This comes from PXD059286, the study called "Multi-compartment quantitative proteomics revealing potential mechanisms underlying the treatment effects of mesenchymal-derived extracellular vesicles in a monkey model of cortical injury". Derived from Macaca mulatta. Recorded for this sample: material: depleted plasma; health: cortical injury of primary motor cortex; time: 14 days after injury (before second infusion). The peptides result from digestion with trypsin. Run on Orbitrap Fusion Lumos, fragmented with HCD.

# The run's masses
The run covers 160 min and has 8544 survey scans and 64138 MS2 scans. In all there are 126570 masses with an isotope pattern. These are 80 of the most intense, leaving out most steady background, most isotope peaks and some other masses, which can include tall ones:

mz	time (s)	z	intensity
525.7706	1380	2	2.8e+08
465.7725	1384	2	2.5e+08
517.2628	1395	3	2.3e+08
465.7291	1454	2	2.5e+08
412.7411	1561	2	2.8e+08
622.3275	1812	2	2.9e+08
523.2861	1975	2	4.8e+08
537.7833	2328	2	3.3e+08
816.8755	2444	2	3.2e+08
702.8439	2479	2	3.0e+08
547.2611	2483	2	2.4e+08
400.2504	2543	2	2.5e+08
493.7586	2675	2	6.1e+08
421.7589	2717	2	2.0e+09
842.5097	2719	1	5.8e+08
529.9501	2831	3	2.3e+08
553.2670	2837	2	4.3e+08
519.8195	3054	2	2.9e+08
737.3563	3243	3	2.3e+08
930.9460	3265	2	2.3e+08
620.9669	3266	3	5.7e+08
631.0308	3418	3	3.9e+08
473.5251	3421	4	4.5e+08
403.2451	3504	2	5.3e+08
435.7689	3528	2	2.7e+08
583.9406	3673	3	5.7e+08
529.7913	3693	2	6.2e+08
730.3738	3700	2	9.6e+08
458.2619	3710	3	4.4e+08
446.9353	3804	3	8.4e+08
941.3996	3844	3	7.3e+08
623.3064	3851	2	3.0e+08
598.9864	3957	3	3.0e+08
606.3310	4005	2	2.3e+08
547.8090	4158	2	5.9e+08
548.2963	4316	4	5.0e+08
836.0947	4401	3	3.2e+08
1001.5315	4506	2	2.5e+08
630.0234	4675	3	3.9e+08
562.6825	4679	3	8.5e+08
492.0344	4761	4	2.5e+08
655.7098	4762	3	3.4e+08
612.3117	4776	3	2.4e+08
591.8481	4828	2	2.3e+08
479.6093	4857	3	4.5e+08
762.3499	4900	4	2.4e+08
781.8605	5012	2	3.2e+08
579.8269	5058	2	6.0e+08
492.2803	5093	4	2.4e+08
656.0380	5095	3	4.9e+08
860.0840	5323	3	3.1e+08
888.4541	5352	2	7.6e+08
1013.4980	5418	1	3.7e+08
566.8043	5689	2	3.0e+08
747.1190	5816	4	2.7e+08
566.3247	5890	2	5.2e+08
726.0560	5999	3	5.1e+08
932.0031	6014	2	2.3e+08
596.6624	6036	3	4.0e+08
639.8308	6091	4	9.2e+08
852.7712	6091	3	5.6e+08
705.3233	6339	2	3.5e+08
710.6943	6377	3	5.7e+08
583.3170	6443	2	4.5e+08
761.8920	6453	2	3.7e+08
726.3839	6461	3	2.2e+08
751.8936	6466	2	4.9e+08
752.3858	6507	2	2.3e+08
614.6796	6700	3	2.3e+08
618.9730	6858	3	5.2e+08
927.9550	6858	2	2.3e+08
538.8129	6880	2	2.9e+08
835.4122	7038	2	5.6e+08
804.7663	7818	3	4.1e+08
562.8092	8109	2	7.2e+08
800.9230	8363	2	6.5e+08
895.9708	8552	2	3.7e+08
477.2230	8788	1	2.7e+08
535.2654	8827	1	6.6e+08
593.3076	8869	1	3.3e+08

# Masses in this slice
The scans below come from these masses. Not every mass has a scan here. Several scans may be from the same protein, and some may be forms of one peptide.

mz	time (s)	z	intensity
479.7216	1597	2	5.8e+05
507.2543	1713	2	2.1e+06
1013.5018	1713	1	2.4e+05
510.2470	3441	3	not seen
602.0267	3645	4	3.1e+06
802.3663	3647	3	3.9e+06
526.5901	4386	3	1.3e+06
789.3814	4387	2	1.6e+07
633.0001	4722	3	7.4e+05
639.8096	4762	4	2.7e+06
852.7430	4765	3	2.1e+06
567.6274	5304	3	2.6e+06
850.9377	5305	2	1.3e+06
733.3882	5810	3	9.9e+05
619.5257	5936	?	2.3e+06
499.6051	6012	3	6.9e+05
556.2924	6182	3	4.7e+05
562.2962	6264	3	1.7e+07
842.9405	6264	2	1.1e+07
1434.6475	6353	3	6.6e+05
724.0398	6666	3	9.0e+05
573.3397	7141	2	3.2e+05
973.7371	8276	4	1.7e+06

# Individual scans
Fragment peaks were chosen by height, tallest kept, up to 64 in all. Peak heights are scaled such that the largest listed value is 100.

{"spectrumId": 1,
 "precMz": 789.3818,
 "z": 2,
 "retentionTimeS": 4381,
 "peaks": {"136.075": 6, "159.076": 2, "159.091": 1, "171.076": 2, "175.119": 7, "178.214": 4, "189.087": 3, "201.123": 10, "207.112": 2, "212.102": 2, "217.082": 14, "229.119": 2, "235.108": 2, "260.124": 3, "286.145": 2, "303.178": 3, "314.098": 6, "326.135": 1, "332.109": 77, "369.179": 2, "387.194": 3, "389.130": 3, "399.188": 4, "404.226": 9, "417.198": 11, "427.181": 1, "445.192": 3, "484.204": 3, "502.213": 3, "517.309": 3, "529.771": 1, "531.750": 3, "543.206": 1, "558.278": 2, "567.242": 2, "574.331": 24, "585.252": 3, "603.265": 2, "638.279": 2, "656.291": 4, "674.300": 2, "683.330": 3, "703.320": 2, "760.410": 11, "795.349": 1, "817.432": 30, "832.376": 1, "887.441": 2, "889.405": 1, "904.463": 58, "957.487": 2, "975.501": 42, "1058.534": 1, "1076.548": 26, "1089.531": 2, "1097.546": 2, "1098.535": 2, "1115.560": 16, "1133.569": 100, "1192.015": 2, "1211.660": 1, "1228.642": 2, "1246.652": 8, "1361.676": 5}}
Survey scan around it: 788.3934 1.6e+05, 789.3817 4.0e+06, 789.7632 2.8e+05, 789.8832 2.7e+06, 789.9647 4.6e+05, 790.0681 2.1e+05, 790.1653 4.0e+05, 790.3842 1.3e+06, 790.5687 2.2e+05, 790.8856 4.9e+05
Best candidate: TDDIGTASGWGLTQR
Confidence: very strong
Close rivals: none close
Protein: Mannan-binding lectin serine protease 2 (MASP2, F6SW75)
Fragment ions:
175.119	y1
303.178	y2
404.226	y3
517.309	y4
574.331	y5
760.410	y6
817.432	y7
904.463	y8
975.501	y9
1076.548	y10
1133.569	y11
1246.652	y12
1361.676	y13
217.082	b2
332.109	b3
445.192	b4
502.213	b5
603.265	b6
674.300	b7
887.441	y8-NH3
957.487	y9-H2O
1058.534	y10-H2O
529.771	y10-H2O²⁺
1115.560	y11-H2O
558.278	y11-H2O²⁺
1228.642	y12-H2O
314.098	b3-H2O
427.181	b4-H2O
484.204	b5-H2O
585.252	b6-H2O
656.291	b7-H2O
189.087	a2
417.198	a4
159.076	internal-GT
201.123	internal-DI-CO
229.119	internal-DI
260.124	internal-TAS
159.091	imm. W

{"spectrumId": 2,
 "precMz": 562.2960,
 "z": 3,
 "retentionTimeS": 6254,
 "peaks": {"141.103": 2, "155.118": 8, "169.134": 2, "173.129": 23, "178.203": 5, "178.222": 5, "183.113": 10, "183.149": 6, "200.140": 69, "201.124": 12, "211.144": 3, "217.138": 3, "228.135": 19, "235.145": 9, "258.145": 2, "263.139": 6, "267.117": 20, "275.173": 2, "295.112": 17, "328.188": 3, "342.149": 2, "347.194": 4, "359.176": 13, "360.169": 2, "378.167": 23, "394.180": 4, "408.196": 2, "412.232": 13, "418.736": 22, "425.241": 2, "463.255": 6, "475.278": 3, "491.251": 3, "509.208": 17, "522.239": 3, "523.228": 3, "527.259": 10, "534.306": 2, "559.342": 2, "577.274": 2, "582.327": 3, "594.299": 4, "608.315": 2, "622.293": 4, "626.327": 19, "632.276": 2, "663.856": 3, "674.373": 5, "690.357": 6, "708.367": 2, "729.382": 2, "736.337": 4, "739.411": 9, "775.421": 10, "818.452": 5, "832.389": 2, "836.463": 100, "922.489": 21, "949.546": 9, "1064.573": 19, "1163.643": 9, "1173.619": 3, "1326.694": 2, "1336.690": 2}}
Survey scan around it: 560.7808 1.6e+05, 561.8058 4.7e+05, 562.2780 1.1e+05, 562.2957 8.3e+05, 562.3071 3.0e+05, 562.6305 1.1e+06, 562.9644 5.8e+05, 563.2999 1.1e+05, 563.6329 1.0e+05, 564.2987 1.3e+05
Best candidate: NLMYVDIPIVDHQK
Confidence: very strong
Close rivals: none close
Protein: Mannan-binding lectin serine protease 2 (MASP2, F6SW75)
Fragment ions:
275.173	y2
412.232	y3
527.259	y4
626.327	y5
739.411	y6
836.463	y7
418.736	y7²⁺
949.546	y8
475.278	y8²⁺
1064.573	y9
1163.643	y10
582.327	y10²⁺
663.856	y11²⁺
729.382	y12²⁺
228.135	b2
359.176	b3
522.239	b4
736.337	b6
258.145	y2-NH3
608.315	y5-H2O
818.452	y7-H2O
342.149	b3-NH3
832.389	b7-NH3
200.140	a2
183.149	internal-IP-CO
211.144	internal-IP
235.145	internal-YV-CO
263.139	internal-YV
267.117	internal-MY-CO
295.112	internal-MY
328.188	internal-VDI
378.167	internal-YVD
394.180	internal-MYV
408.196	internal-LMY
425.241	internal-VDIP
491.251	internal-YVDI
509.208	internal-MYVD
690.357	internal-PIVDHQ
Likely interfering peptide: SLFTDLVAEK, charge 2, m/z 561.81; its peaks: b2 201.124, y3 347.194, y6 674.373, y7 775.421, y8 922.489

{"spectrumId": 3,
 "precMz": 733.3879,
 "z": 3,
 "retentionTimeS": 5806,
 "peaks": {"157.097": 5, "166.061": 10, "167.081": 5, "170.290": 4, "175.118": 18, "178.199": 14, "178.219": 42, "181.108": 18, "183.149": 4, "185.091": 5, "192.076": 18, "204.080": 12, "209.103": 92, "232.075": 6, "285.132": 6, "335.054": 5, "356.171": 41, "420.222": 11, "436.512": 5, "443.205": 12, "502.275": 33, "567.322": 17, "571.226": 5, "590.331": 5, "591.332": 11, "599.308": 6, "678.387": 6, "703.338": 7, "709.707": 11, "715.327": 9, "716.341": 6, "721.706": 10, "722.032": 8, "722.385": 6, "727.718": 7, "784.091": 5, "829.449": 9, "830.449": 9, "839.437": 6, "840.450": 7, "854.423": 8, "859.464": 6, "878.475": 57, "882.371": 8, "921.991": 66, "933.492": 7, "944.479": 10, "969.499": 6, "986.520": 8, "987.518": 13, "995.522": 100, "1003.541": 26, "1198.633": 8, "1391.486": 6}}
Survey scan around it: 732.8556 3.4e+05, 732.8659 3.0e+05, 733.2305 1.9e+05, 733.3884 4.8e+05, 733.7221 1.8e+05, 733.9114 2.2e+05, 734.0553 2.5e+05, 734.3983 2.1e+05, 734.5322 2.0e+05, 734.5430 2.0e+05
Best candidate: AHFSPSNIILDFPAAGSAARR
Confidence: strong
Close rivals: none close
Protein: Sulfhydryl oxidase (QSOX1, H9YYW9)
Fragment ions:
175.118	y1
1003.541	y10
502.275	y10²⁺
878.475	y17²⁺
921.991	y18²⁺
995.522	y19²⁺
709.707	y20³⁺
209.103	b2
356.171	b3
443.205	b4
854.423	b8
839.437	y9-NH3
420.222	y9-NH3²⁺
986.520	y10-NH3
181.108	a2
157.097	internal-SP-CO
167.081	internal-SP-H2O
185.091	internal-SP
285.132	internal-HF

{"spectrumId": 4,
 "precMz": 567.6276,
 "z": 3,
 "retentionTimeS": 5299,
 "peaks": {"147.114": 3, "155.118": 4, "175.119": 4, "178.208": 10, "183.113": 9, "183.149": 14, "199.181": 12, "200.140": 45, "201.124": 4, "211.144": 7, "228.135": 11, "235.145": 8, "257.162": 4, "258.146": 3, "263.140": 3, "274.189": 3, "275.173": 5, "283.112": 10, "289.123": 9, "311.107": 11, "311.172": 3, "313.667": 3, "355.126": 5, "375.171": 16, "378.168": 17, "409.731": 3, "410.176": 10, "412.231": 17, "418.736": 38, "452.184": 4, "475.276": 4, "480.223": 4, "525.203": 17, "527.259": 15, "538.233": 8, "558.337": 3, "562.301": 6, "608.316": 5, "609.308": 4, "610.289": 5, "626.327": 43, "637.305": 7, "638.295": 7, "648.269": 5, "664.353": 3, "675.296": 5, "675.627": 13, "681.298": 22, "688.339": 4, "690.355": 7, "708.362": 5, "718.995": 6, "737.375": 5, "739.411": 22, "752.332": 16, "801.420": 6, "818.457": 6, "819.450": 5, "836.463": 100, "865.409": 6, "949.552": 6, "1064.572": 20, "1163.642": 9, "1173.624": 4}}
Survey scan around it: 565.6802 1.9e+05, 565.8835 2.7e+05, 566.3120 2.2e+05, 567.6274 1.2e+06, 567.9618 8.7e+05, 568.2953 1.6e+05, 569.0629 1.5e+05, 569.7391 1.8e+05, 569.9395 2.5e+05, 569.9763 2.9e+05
Against scan 2, this peptide measures about 15.99 Da heavier. The peaks in common include that scan's y5, y6, y7, y7²⁺, y8, y8²⁺, y9 and y10. Moved by the same mass, divided by the ion's charge: that scan's b3 to 375.171, b4 to 538.233, b6 to 752.332, y12²⁺ to 737.375.
Best candidate: NLM[Oxidation]YVDIPIVDHQK
Confidence: very strong
Close rivals: none close
Protein: Mannan-binding lectin serine protease 2 (MASP2, F6SW75)
Fragment ions:
147.114	y1
275.173	y2
412.231	y3
527.259	y4
626.327	y5
313.667	y5²⁺
739.411	y6
836.463	y7
418.736	y7²⁺
949.552	y8
475.276	y8²⁺
1064.572	y9
1163.642	y10
737.375	y12²⁺
228.135	b2
375.171	b3
538.233	b4
637.305	b5
752.332	b6
865.409	b7
257.162	y2-H2O
258.146	y2-NH3
608.316	y5-H2O
609.308	y5-NH3
818.457	y7-H2O
409.731	y7-H2O²⁺
311.172	b3-CH4SO
801.420	b7-CH4SO
200.140	a2
183.149	internal-IP-CO
211.144	internal-IP
235.145	internal-YV-CO
263.140	internal-YV
283.112	internal-M[Oxidation]Y-CO
311.107	internal-M[Oxidation]Y
378.168	internal-YVD
410.176	internal-M[Oxidation]YV
480.223	internal-VDHQ
525.203	internal-M[Oxidation]YVD
562.301	internal-PIVDH
690.355	internal-PIVDHQ

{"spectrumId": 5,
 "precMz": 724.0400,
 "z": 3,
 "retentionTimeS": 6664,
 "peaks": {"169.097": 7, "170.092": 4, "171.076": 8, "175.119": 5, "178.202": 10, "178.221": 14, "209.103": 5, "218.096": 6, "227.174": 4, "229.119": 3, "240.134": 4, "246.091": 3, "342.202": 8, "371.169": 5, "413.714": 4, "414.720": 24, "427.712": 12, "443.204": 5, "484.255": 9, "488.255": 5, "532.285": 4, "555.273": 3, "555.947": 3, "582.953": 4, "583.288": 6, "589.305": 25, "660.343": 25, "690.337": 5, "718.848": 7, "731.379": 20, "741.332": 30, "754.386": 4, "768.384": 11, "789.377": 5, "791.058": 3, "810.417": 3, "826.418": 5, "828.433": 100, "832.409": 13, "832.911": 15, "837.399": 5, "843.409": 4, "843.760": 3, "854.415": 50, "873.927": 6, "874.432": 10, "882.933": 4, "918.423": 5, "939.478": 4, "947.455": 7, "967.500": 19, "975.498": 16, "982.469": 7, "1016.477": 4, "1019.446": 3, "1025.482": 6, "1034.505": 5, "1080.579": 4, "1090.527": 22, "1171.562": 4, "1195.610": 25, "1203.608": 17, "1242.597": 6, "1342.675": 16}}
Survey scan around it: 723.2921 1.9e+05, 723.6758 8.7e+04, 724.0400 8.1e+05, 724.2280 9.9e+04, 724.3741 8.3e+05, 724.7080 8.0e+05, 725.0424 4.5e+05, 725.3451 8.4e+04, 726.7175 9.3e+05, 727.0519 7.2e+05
Best candidate: AHFSPSNIILDFPAAGSAAQR
Confidence: very strong
Close rivals: none close
Protein: a variant or close relative of Sulfhydryl oxidase (QSOX1, H9YYW9)
Fragment ions:
175.119	y1
532.285	y5
589.305	y6
660.343	y7
731.379	y8
828.433	y9
414.720	y9²⁺
975.498	y10
488.255	y10²⁺
1090.527	y11
1203.608	y12
209.103	b2
443.204	b4
741.332	b7
371.169	b7²⁺
854.415	b8
427.712	b8²⁺
967.500	b9
484.255	b9²⁺
1080.579	b10
1195.610	b11
1342.675	b12
810.417	y9-H2O
826.418	a8
169.097	internal-PA
227.174	internal-II
229.119	internal-LD
240.134	internal-PAA
342.202	internal-ILD

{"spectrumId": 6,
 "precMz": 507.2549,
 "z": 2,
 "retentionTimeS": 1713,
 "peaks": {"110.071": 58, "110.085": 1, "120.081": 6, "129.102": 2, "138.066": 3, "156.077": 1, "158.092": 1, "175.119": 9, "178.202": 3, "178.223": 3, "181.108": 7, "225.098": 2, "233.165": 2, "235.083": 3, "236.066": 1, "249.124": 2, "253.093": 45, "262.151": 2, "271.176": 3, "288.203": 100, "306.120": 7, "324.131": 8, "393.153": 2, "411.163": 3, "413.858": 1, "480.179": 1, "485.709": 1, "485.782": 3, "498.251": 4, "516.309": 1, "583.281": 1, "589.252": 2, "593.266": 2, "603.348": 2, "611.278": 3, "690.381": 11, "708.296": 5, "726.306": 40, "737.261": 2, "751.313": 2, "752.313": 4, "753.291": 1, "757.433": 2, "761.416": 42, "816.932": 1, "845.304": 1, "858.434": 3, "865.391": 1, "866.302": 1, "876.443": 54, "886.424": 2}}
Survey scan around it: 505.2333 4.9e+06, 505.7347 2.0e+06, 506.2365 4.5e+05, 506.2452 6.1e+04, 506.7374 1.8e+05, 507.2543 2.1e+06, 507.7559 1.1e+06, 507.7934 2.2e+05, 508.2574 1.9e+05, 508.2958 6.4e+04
Best candidate: HDASSLDIR
Confidence: very strong
Close rivals: none close
Protein: Mannan-binding lectin serine protease 2 (MASP2, F6SW75)
Fragment ions:
175.119	y1
288.203	y2
603.348	y5
690.381	y6
761.416	y7
876.443	y8
253.093	b2
324.131	b3
411.163	b4
611.278	b6
726.306	b7
158.092	y1-NH3
271.176	y2-NH3
858.434	y8-H2O
235.083	b2-H2O
306.120	b3-H2O
393.153	b4-H2O
593.266	b6-H2O
708.296	b7-H2O
225.098	a2
583.281	a6
498.251	parent-H2O²⁺
110.071	imm. H

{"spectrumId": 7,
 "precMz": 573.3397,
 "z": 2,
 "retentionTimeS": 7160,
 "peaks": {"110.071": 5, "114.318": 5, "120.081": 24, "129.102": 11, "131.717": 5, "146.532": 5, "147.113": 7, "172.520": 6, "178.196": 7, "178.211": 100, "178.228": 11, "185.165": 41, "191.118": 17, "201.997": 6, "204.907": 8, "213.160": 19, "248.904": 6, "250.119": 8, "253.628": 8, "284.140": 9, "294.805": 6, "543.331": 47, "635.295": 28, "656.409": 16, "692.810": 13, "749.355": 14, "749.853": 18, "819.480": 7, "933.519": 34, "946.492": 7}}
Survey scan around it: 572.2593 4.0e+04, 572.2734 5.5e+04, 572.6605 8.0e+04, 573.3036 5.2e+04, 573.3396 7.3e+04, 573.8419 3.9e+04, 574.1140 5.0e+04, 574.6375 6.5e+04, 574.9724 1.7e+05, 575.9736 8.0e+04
Best candidate: VINYIPWIK
Confidence: very strong
Close rivals: none close
Protein: Mannan-binding lectin serine protease 2 (MASP2, F6SW75)
Fragment ions:
147.113	y1
543.331	y4
656.409	y5
819.480	y6
933.519	y7
213.160	b2
129.102	y1-H2O
185.165	a2

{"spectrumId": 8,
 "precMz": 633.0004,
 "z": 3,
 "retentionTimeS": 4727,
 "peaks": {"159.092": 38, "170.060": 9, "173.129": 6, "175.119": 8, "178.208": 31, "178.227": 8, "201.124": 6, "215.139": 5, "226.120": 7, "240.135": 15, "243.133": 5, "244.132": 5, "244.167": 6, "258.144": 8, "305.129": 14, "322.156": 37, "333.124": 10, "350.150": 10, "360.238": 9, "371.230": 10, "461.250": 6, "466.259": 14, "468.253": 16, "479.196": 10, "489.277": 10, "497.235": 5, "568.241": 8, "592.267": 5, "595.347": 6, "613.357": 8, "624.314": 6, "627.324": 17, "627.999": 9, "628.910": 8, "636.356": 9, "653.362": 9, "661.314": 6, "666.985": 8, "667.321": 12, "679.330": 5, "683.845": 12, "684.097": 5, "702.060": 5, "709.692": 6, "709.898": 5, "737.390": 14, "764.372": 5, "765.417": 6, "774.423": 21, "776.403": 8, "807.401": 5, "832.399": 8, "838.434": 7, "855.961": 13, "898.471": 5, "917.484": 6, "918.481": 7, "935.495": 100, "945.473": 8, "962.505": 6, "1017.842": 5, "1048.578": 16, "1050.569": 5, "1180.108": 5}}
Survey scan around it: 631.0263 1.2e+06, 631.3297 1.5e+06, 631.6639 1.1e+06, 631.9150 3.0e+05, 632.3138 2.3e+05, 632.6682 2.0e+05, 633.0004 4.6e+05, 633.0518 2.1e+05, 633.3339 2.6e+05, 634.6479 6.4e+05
Best candidate: WYEIEKIPTTFEKGR
Confidence: very strong
Close rivals: none close
Protein: Apolipoprotein D (APOD, F7FST1)
Fragment ions:
175.119	y1
360.238	y3
489.277	y4
636.356	y5
737.390	y6
838.434	y7
935.495	y8
468.253	y8²⁺
1048.578	y9
653.362	y11²⁺
709.898	y12²⁺
774.423	y13²⁺
855.961	y14²⁺
350.150	b2
479.196	b3
592.267	b4
962.505	b7
917.484	y8-H2O
918.481	y8-NH3
765.417	y13-H2O²⁺
832.399	b6-NH3
945.473	b7-NH3
322.156	a2
627.324	parent-NH3³⁺
215.139	internal-EI-CO
240.135	internal-EK-H2O
243.133	internal-EI
258.144	internal-EK
371.230	internal-IEK
159.092	imm. W

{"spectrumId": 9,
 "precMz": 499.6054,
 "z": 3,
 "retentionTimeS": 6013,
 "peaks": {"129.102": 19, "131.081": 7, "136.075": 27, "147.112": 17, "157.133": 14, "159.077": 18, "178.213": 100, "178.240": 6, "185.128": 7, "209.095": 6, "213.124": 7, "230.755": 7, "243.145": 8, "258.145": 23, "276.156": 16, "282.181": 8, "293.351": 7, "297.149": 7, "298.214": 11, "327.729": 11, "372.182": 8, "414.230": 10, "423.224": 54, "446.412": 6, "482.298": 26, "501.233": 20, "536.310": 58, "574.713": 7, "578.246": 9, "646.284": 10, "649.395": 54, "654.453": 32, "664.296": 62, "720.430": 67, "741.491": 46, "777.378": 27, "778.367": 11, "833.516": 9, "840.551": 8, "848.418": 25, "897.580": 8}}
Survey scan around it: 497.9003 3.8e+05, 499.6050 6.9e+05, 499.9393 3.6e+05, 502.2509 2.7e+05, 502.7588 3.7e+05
Best candidate: NKEEYLALIFEK
Confidence: very strong
Close rivals: none close
Protein: Sulfhydryl oxidase (QSOX1, H9YYW9)
Fragment ions:
147.112	y1
276.156	y2
423.224	y3
536.310	y4
649.395	y5
720.430	y6
833.516	y7
243.145	b2
501.233	b4
664.296	b5
777.378	b6
848.418	b7
129.102	y1-H2O
258.145	y2-H2O
646.284	b5-H2O
157.133	internal-LA-CO
185.128	internal-LA
298.214	internal-LAL
136.075	imm. Y

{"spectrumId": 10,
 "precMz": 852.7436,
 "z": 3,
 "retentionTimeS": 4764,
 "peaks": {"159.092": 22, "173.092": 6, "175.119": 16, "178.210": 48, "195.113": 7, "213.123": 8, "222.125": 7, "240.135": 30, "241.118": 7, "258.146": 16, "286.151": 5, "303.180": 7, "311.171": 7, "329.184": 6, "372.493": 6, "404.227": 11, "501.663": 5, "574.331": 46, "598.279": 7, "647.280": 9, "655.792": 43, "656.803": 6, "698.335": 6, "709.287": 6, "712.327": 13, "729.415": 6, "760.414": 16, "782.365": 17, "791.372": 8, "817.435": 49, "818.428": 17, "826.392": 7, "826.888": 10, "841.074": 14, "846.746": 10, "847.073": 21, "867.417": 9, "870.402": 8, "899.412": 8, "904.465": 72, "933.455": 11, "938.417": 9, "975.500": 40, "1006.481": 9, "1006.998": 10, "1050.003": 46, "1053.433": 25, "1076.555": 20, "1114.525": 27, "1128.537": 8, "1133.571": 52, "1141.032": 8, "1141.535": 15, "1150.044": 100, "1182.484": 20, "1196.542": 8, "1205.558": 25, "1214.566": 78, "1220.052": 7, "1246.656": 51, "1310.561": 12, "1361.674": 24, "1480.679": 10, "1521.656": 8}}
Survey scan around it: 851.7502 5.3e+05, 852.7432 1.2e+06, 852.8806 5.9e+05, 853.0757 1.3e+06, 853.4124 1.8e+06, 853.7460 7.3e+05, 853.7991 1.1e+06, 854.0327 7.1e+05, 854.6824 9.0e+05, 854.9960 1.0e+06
Compared with scan 1, this peptide measures about 978.46 Da heavier. Recurring here: that scan's y6, y7, y8, y9, y10, y11, y12 and y13. Moved by the same mass: that scan's b3 to 1310.561 (b11 here), b5 to 1480.679 (b13 here).
Best candidate: KEAESFMRTDDIGTASGWGLTQR
Confidence: very strong
Close rivals: none close
Protein: Mannan-binding lectin serine protease 2 (MASP2, F6SW75)
Fragment ions:
175.119	y1
303.180	y2
404.227	y3
574.331	y5
760.414	y6
817.435	y7
904.465	y8
975.500	y9
1076.555	y10
1133.571	y11
1246.656	y12
1361.674	y13
1006.481	y18²⁺
1050.003	y19²⁺
1114.525	y20²⁺
1150.044	y21²⁺
1214.566	y22²⁺
258.146	b2
329.184	b3
598.279	b10²⁺
1310.561	b11
655.792	b11²⁺
712.327	b12²⁺
1480.679	b13
791.372	b14²⁺
826.888	b15²⁺
870.402	b16²⁺
286.151	y2-NH3
1141.032	y21-H2O²⁺
1141.535	y21-NH3²⁺
1205.558	y22-H2O²⁺
240.135	b2-H2O
241.118	b2-NH3
311.171	b3-H2O
647.280	b11-NH3²⁺
782.365	b14-H2O²⁺
846.746	parent-H2O³⁺
847.073	parent-NH3³⁺
173.092	internal-TA
159.092	imm. W

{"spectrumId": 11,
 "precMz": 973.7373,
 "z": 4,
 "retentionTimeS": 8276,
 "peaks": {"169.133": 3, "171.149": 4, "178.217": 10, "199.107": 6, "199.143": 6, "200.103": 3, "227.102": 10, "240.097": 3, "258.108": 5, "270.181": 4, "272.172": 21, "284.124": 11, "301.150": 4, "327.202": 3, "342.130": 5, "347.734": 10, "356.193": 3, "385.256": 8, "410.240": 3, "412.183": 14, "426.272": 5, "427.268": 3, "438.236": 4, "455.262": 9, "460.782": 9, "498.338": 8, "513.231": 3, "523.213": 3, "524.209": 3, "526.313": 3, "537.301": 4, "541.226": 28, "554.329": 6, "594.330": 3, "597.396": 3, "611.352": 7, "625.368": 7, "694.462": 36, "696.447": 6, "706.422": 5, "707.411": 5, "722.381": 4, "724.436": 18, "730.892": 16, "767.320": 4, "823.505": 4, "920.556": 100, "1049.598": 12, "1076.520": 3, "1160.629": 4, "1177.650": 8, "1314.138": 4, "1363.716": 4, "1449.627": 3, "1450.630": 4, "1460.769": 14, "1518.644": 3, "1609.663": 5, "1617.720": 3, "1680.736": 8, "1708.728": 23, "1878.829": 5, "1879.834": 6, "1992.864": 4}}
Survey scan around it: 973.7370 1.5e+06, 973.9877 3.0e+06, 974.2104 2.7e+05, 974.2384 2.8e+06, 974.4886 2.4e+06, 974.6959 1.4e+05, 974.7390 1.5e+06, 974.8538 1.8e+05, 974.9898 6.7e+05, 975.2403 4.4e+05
Best candidate: VVAQGVGIPEDSIFTMADRGEC[Carbamidomethyl]VPGEQEPEPVLIPR
Confidence: weak
Close rivals: none close
Fragment ions:
272.172	y2
385.256	y3
498.338	y4
694.462	y6
347.734	y6²⁺
823.505	y7
920.556	y8
460.782	y8²⁺
1049.598	y9
1177.650	y10
1363.716	y12
1460.769	y13
730.892	y13²⁺
1314.138	y23²⁺
199.143	b2
270.181	b3
455.262	b5
554.329	b6
611.352	b7
724.436	b8
1160.629	y10-NH3
722.381	y13-NH3²⁺
438.236	b5-NH3
537.301	b6-NH3
594.330	b7-NH3
706.422	b8-H2O
707.411	b8-NH3
171.149	a2
427.268	a5
199.107	internal-PE-CO
200.103	internal-AQ
227.102	internal-PE
240.097	internal-EQ-H2O
258.108	internal-EQ
284.124	internal-PGE
327.202	internal-GVGI
342.130	internal-PED
356.193	internal-VAQG
412.183	internal-PGEQ
541.226	internal-PGEQE

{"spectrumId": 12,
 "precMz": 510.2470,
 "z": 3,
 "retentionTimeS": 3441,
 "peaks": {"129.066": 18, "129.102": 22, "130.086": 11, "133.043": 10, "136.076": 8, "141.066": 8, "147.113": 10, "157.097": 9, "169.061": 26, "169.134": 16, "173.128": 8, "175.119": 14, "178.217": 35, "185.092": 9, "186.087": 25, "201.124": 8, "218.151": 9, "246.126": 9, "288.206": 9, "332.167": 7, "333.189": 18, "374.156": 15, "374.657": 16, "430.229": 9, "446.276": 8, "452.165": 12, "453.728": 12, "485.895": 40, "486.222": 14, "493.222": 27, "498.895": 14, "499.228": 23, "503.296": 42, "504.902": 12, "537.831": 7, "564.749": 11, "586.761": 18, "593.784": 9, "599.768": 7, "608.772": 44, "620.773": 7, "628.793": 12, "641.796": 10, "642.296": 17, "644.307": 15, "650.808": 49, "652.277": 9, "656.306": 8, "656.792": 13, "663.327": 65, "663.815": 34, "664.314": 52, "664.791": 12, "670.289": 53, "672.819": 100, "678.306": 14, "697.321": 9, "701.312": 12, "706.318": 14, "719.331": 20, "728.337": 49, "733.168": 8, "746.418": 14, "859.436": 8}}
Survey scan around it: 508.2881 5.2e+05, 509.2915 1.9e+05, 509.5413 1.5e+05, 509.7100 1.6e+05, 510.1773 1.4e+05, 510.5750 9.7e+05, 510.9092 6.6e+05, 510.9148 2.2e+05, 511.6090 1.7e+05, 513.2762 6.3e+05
Best candidate: SPPVC[Carbamidomethyl]EPVC[Carbamidomethyl]GLSAR
Confidence: very strong
Close rivals: none close
Protein: Mannan-binding lectin serine protease 2 (MASP2, F6SW75)
Fragment ions:
175.119	y1
333.189	y3
446.276	y4
503.296	y5
663.327	y6
332.167	y6²⁺
430.229	y8²⁺
672.819	y12²⁺
185.092	b2
670.289	b6
663.815	y12-H2O²⁺
664.314	y12-NH3²⁺
652.277	b6-H2O
157.097	a2
642.296	a6
133.043	imm. C(cam)

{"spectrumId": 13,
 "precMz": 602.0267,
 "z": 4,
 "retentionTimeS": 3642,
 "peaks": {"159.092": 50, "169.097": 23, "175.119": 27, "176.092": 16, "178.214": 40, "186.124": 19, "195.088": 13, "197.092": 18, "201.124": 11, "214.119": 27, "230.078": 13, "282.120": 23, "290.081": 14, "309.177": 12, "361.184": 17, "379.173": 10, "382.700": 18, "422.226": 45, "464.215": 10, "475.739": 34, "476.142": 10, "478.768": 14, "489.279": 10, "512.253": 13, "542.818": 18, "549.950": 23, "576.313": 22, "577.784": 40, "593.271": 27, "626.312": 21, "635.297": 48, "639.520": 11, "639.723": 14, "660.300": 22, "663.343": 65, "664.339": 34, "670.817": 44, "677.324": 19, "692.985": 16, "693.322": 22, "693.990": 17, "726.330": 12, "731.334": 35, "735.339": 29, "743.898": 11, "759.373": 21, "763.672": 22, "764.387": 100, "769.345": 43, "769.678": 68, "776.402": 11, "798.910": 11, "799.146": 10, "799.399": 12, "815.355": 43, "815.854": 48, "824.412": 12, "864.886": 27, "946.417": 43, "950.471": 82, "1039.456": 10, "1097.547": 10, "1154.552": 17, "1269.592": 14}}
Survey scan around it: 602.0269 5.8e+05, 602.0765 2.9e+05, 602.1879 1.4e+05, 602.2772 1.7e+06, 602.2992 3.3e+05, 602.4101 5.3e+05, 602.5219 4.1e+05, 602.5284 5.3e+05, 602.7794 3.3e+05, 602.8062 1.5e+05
Best candidate: VNDGKYVC[Carbamidomethyl]EADGFWTSSKGER
Confidence: very strong
Close rivals: none close
Protein: Mannan-binding lectin serine protease 2 (MASP2, F6SW75)
Fragment ions:
175.119	y1
361.184	y3
489.279	y4
576.313	y5
663.343	y6
764.387	y7
382.700	y7²⁺
950.471	y8
475.739	y8²⁺
1097.547	y9
1154.552	y10
577.784	y10²⁺
1269.592	y11
635.297	y11²⁺
670.817	y12²⁺
735.339	y13²⁺
815.355	y14²⁺
864.886	y15²⁺
946.417	y16²⁺
692.985	y18³⁺
731.334	y19³⁺
769.345	y20³⁺
214.119	b2
677.324	b6
776.402	b7
726.330	y13-H2O²⁺
197.092	b2-NH3
660.300	b6-NH3
759.373	b7-NH3
186.124	a2
230.078	internal-ND
290.081	internal-C[Carbamidomethyl]E
464.215	internal-DGKY
476.142	internal-C[Carbamidomethyl]EAD
159.092	imm. W
693.322	y18³⁺ iso1
769.678	y20³⁺ iso1
815.854	y14²⁺ iso1

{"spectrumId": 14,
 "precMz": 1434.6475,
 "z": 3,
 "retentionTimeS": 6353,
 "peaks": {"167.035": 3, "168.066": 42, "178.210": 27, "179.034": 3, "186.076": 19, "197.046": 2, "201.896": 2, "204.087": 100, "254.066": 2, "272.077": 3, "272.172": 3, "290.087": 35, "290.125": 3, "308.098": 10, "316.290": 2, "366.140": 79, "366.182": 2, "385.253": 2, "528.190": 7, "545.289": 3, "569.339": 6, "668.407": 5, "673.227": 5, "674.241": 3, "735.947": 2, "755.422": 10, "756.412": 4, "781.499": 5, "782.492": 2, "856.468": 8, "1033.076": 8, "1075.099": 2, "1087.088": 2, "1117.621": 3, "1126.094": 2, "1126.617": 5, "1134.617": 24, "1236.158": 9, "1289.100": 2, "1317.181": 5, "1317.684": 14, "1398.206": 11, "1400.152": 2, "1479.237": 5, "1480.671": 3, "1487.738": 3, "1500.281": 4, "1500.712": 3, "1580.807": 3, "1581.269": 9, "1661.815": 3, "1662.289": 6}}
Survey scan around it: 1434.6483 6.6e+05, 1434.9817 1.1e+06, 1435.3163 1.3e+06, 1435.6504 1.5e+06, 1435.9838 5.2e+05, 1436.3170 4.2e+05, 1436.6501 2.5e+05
Best candidate: LNNKVVINSN[Glycan:HexNAc4Hex5NeuGc2]ITPIC[Carbamidomethyl]LPR
Confidence: strong
Close rivals: none close
Protein: Mannan-binding lectin serine protease 2 (MASP2, F6SW75)
Fragment ions:
272.172	y2
385.253	y3
545.289	y4
755.422	y6
856.468	y7
569.339	b5
668.407	b6
781.499	b7
168.066	oxonium HexNAc-2H2O
186.076	oxonium HexNAc-H2O
204.087	oxonium HexNAc
290.087	oxonium NeuGc-H2O
308.098	oxonium NeuGc
366.140	oxonium HexHexNAc
528.190	oxonium Hex2HexNAc
1033.076	Y0²⁺
1134.617	Y1²⁺
1236.158	Y2²⁺
1317.181	Y3²⁺
1398.206	Y4²⁺
1479.237	Y5²⁺
1317.684	Y3²⁺ iso1

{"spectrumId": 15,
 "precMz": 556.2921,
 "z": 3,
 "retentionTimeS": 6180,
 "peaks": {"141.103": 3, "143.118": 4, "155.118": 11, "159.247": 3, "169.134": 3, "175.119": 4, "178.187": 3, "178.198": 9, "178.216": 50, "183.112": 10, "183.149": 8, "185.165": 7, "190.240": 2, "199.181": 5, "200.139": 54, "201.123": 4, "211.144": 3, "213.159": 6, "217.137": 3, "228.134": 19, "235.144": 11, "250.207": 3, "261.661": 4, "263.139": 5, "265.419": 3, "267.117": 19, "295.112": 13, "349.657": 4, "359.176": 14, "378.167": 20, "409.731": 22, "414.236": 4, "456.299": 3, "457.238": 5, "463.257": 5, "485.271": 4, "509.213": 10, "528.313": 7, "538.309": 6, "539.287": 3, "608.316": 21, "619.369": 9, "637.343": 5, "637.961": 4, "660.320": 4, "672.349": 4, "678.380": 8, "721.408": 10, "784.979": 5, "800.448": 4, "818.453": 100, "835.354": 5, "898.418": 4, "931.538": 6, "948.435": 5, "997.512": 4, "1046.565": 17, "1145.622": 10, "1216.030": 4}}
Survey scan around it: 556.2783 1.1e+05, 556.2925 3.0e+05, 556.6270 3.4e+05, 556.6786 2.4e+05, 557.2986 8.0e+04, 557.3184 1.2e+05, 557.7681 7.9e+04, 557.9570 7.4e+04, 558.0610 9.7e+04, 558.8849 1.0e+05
Compared with scan 2, the neutral mass is about 18.01 Da lighter. Shared peaks include that scan's b2 and b3. Shifted by that mass, divided by the ion's charge: scan 2's y5 to 608.316, y6 to 721.408, y7 to 818.453, y7²⁺ to 409.731, y8 to 931.538.
Best candidate: NLMYVDIPIVD[Dehydrated]HQK
Confidence: moderate
Close rivals: none close
Protein: Mannan-binding lectin serine protease 2 (MASP2, F6SW75), if the peptide is right
Fragment ions:
608.316	y5
721.408	y6
818.453	y7
409.731	y7²⁺
931.538	y8
1046.565	y9
228.134	b2
359.176	b3
800.448	y7-H2O
200.139	a2
183.149	internal-IP-CO
185.165	internal-IV-CO
211.144	internal-IP
213.159	internal-IV
235.144	internal-YV-CO
263.139	internal-YV
267.117	internal-MY-CO
295.112	internal-MY
378.167	internal-YVD
672.349	internal-PIVD[Dehydrated]HQ

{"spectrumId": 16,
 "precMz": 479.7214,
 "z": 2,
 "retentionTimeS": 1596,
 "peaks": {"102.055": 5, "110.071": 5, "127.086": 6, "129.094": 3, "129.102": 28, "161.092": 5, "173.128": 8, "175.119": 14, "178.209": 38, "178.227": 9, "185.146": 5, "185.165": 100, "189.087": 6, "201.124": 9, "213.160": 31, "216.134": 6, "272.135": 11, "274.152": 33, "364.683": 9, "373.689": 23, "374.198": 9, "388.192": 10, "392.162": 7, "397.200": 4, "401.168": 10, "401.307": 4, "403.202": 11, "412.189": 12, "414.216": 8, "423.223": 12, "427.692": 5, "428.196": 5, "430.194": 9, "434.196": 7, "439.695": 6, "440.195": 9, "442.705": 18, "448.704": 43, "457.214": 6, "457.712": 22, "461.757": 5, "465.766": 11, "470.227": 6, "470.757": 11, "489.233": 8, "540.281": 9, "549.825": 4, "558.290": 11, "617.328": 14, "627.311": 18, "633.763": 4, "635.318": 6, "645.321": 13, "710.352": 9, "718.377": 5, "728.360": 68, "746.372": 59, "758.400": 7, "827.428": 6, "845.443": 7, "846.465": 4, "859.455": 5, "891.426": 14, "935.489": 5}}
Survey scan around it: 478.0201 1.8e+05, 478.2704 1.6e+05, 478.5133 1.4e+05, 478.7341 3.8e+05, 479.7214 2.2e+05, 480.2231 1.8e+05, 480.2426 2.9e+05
Best candidate: no confident match

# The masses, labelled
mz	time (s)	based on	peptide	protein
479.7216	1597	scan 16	unlabelled	-
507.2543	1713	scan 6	HDASSLDIR	MASP2
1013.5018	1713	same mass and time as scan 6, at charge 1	HDASSLDIR	MASP2
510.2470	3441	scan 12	SPPVC[Carbamidomethyl]EPVC[Carbamidomethyl]GLSAR	MASP2
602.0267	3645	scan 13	VNDGKYVC[Carbamidomethyl]EADGFWTSSKGER	MASP2
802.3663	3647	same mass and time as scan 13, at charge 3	VNDGKYVC[Carbamidomethyl]EADGFWTSSKGER	MASP2
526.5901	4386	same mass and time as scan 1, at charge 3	TDDIGTASGWGLTQR	MASP2
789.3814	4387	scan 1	TDDIGTASGWGLTQR	MASP2
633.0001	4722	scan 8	WYEIEKIPTTFEKGR	APOD
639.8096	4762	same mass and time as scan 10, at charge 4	KEAESFMRTDDIGTASGWGLTQR	MASP2
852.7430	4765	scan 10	KEAESFMRTDDIGTASGWGLTQR	MASP2
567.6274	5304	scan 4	NLM[Oxidation]YVDIPIVDHQK	MASP2
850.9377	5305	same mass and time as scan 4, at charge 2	NLM[Oxidation]YVDIPIVDHQK	MASP2
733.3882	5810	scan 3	AHFSPSNIILDFPAAGSAARR	QSOX1
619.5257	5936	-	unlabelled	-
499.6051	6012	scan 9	NKEEYLALIFEK	QSOX1
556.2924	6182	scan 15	NLMYVDIPIVD[Dehydrated]HQK (uncertain)	MASP2, if the peptide is right
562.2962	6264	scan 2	NLMYVDIPIVDHQK	MASP2
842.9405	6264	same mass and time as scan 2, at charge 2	NLMYVDIPIVDHQK	MASP2
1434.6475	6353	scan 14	LNNKVVINSN[Glycan:HexNAc4Hex5NeuGc2]ITPIC[Carbamidomethyl]LPR	MASP2
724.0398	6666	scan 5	AHFSPSNIILDFPAAGSAAQR	a variant or close relative of QSOX1
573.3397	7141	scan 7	VINYIPWIK	MASP2
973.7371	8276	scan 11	VVAQGVGIPEDSIFTMADRGEC[Carbamidomethyl]VPGEQEPEPVLIPR (only a guess)	-

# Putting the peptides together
- Scans 1, 2, 4, 6, 7, 10, 12, 13 and 14: 8 peptides of Mannan-binding lectin serine protease 2 (MASP2, F6SW75). These scans cover residues 405-439, 490-498, 538-578, 584-597 and 672-680 of its 686 residues. Scan 15 may belong here too.
- Scans 3, 5 and 9: 3 peptides of Sulfhydryl oxidase (QSOX1, H9YYW9) or of its close relatives.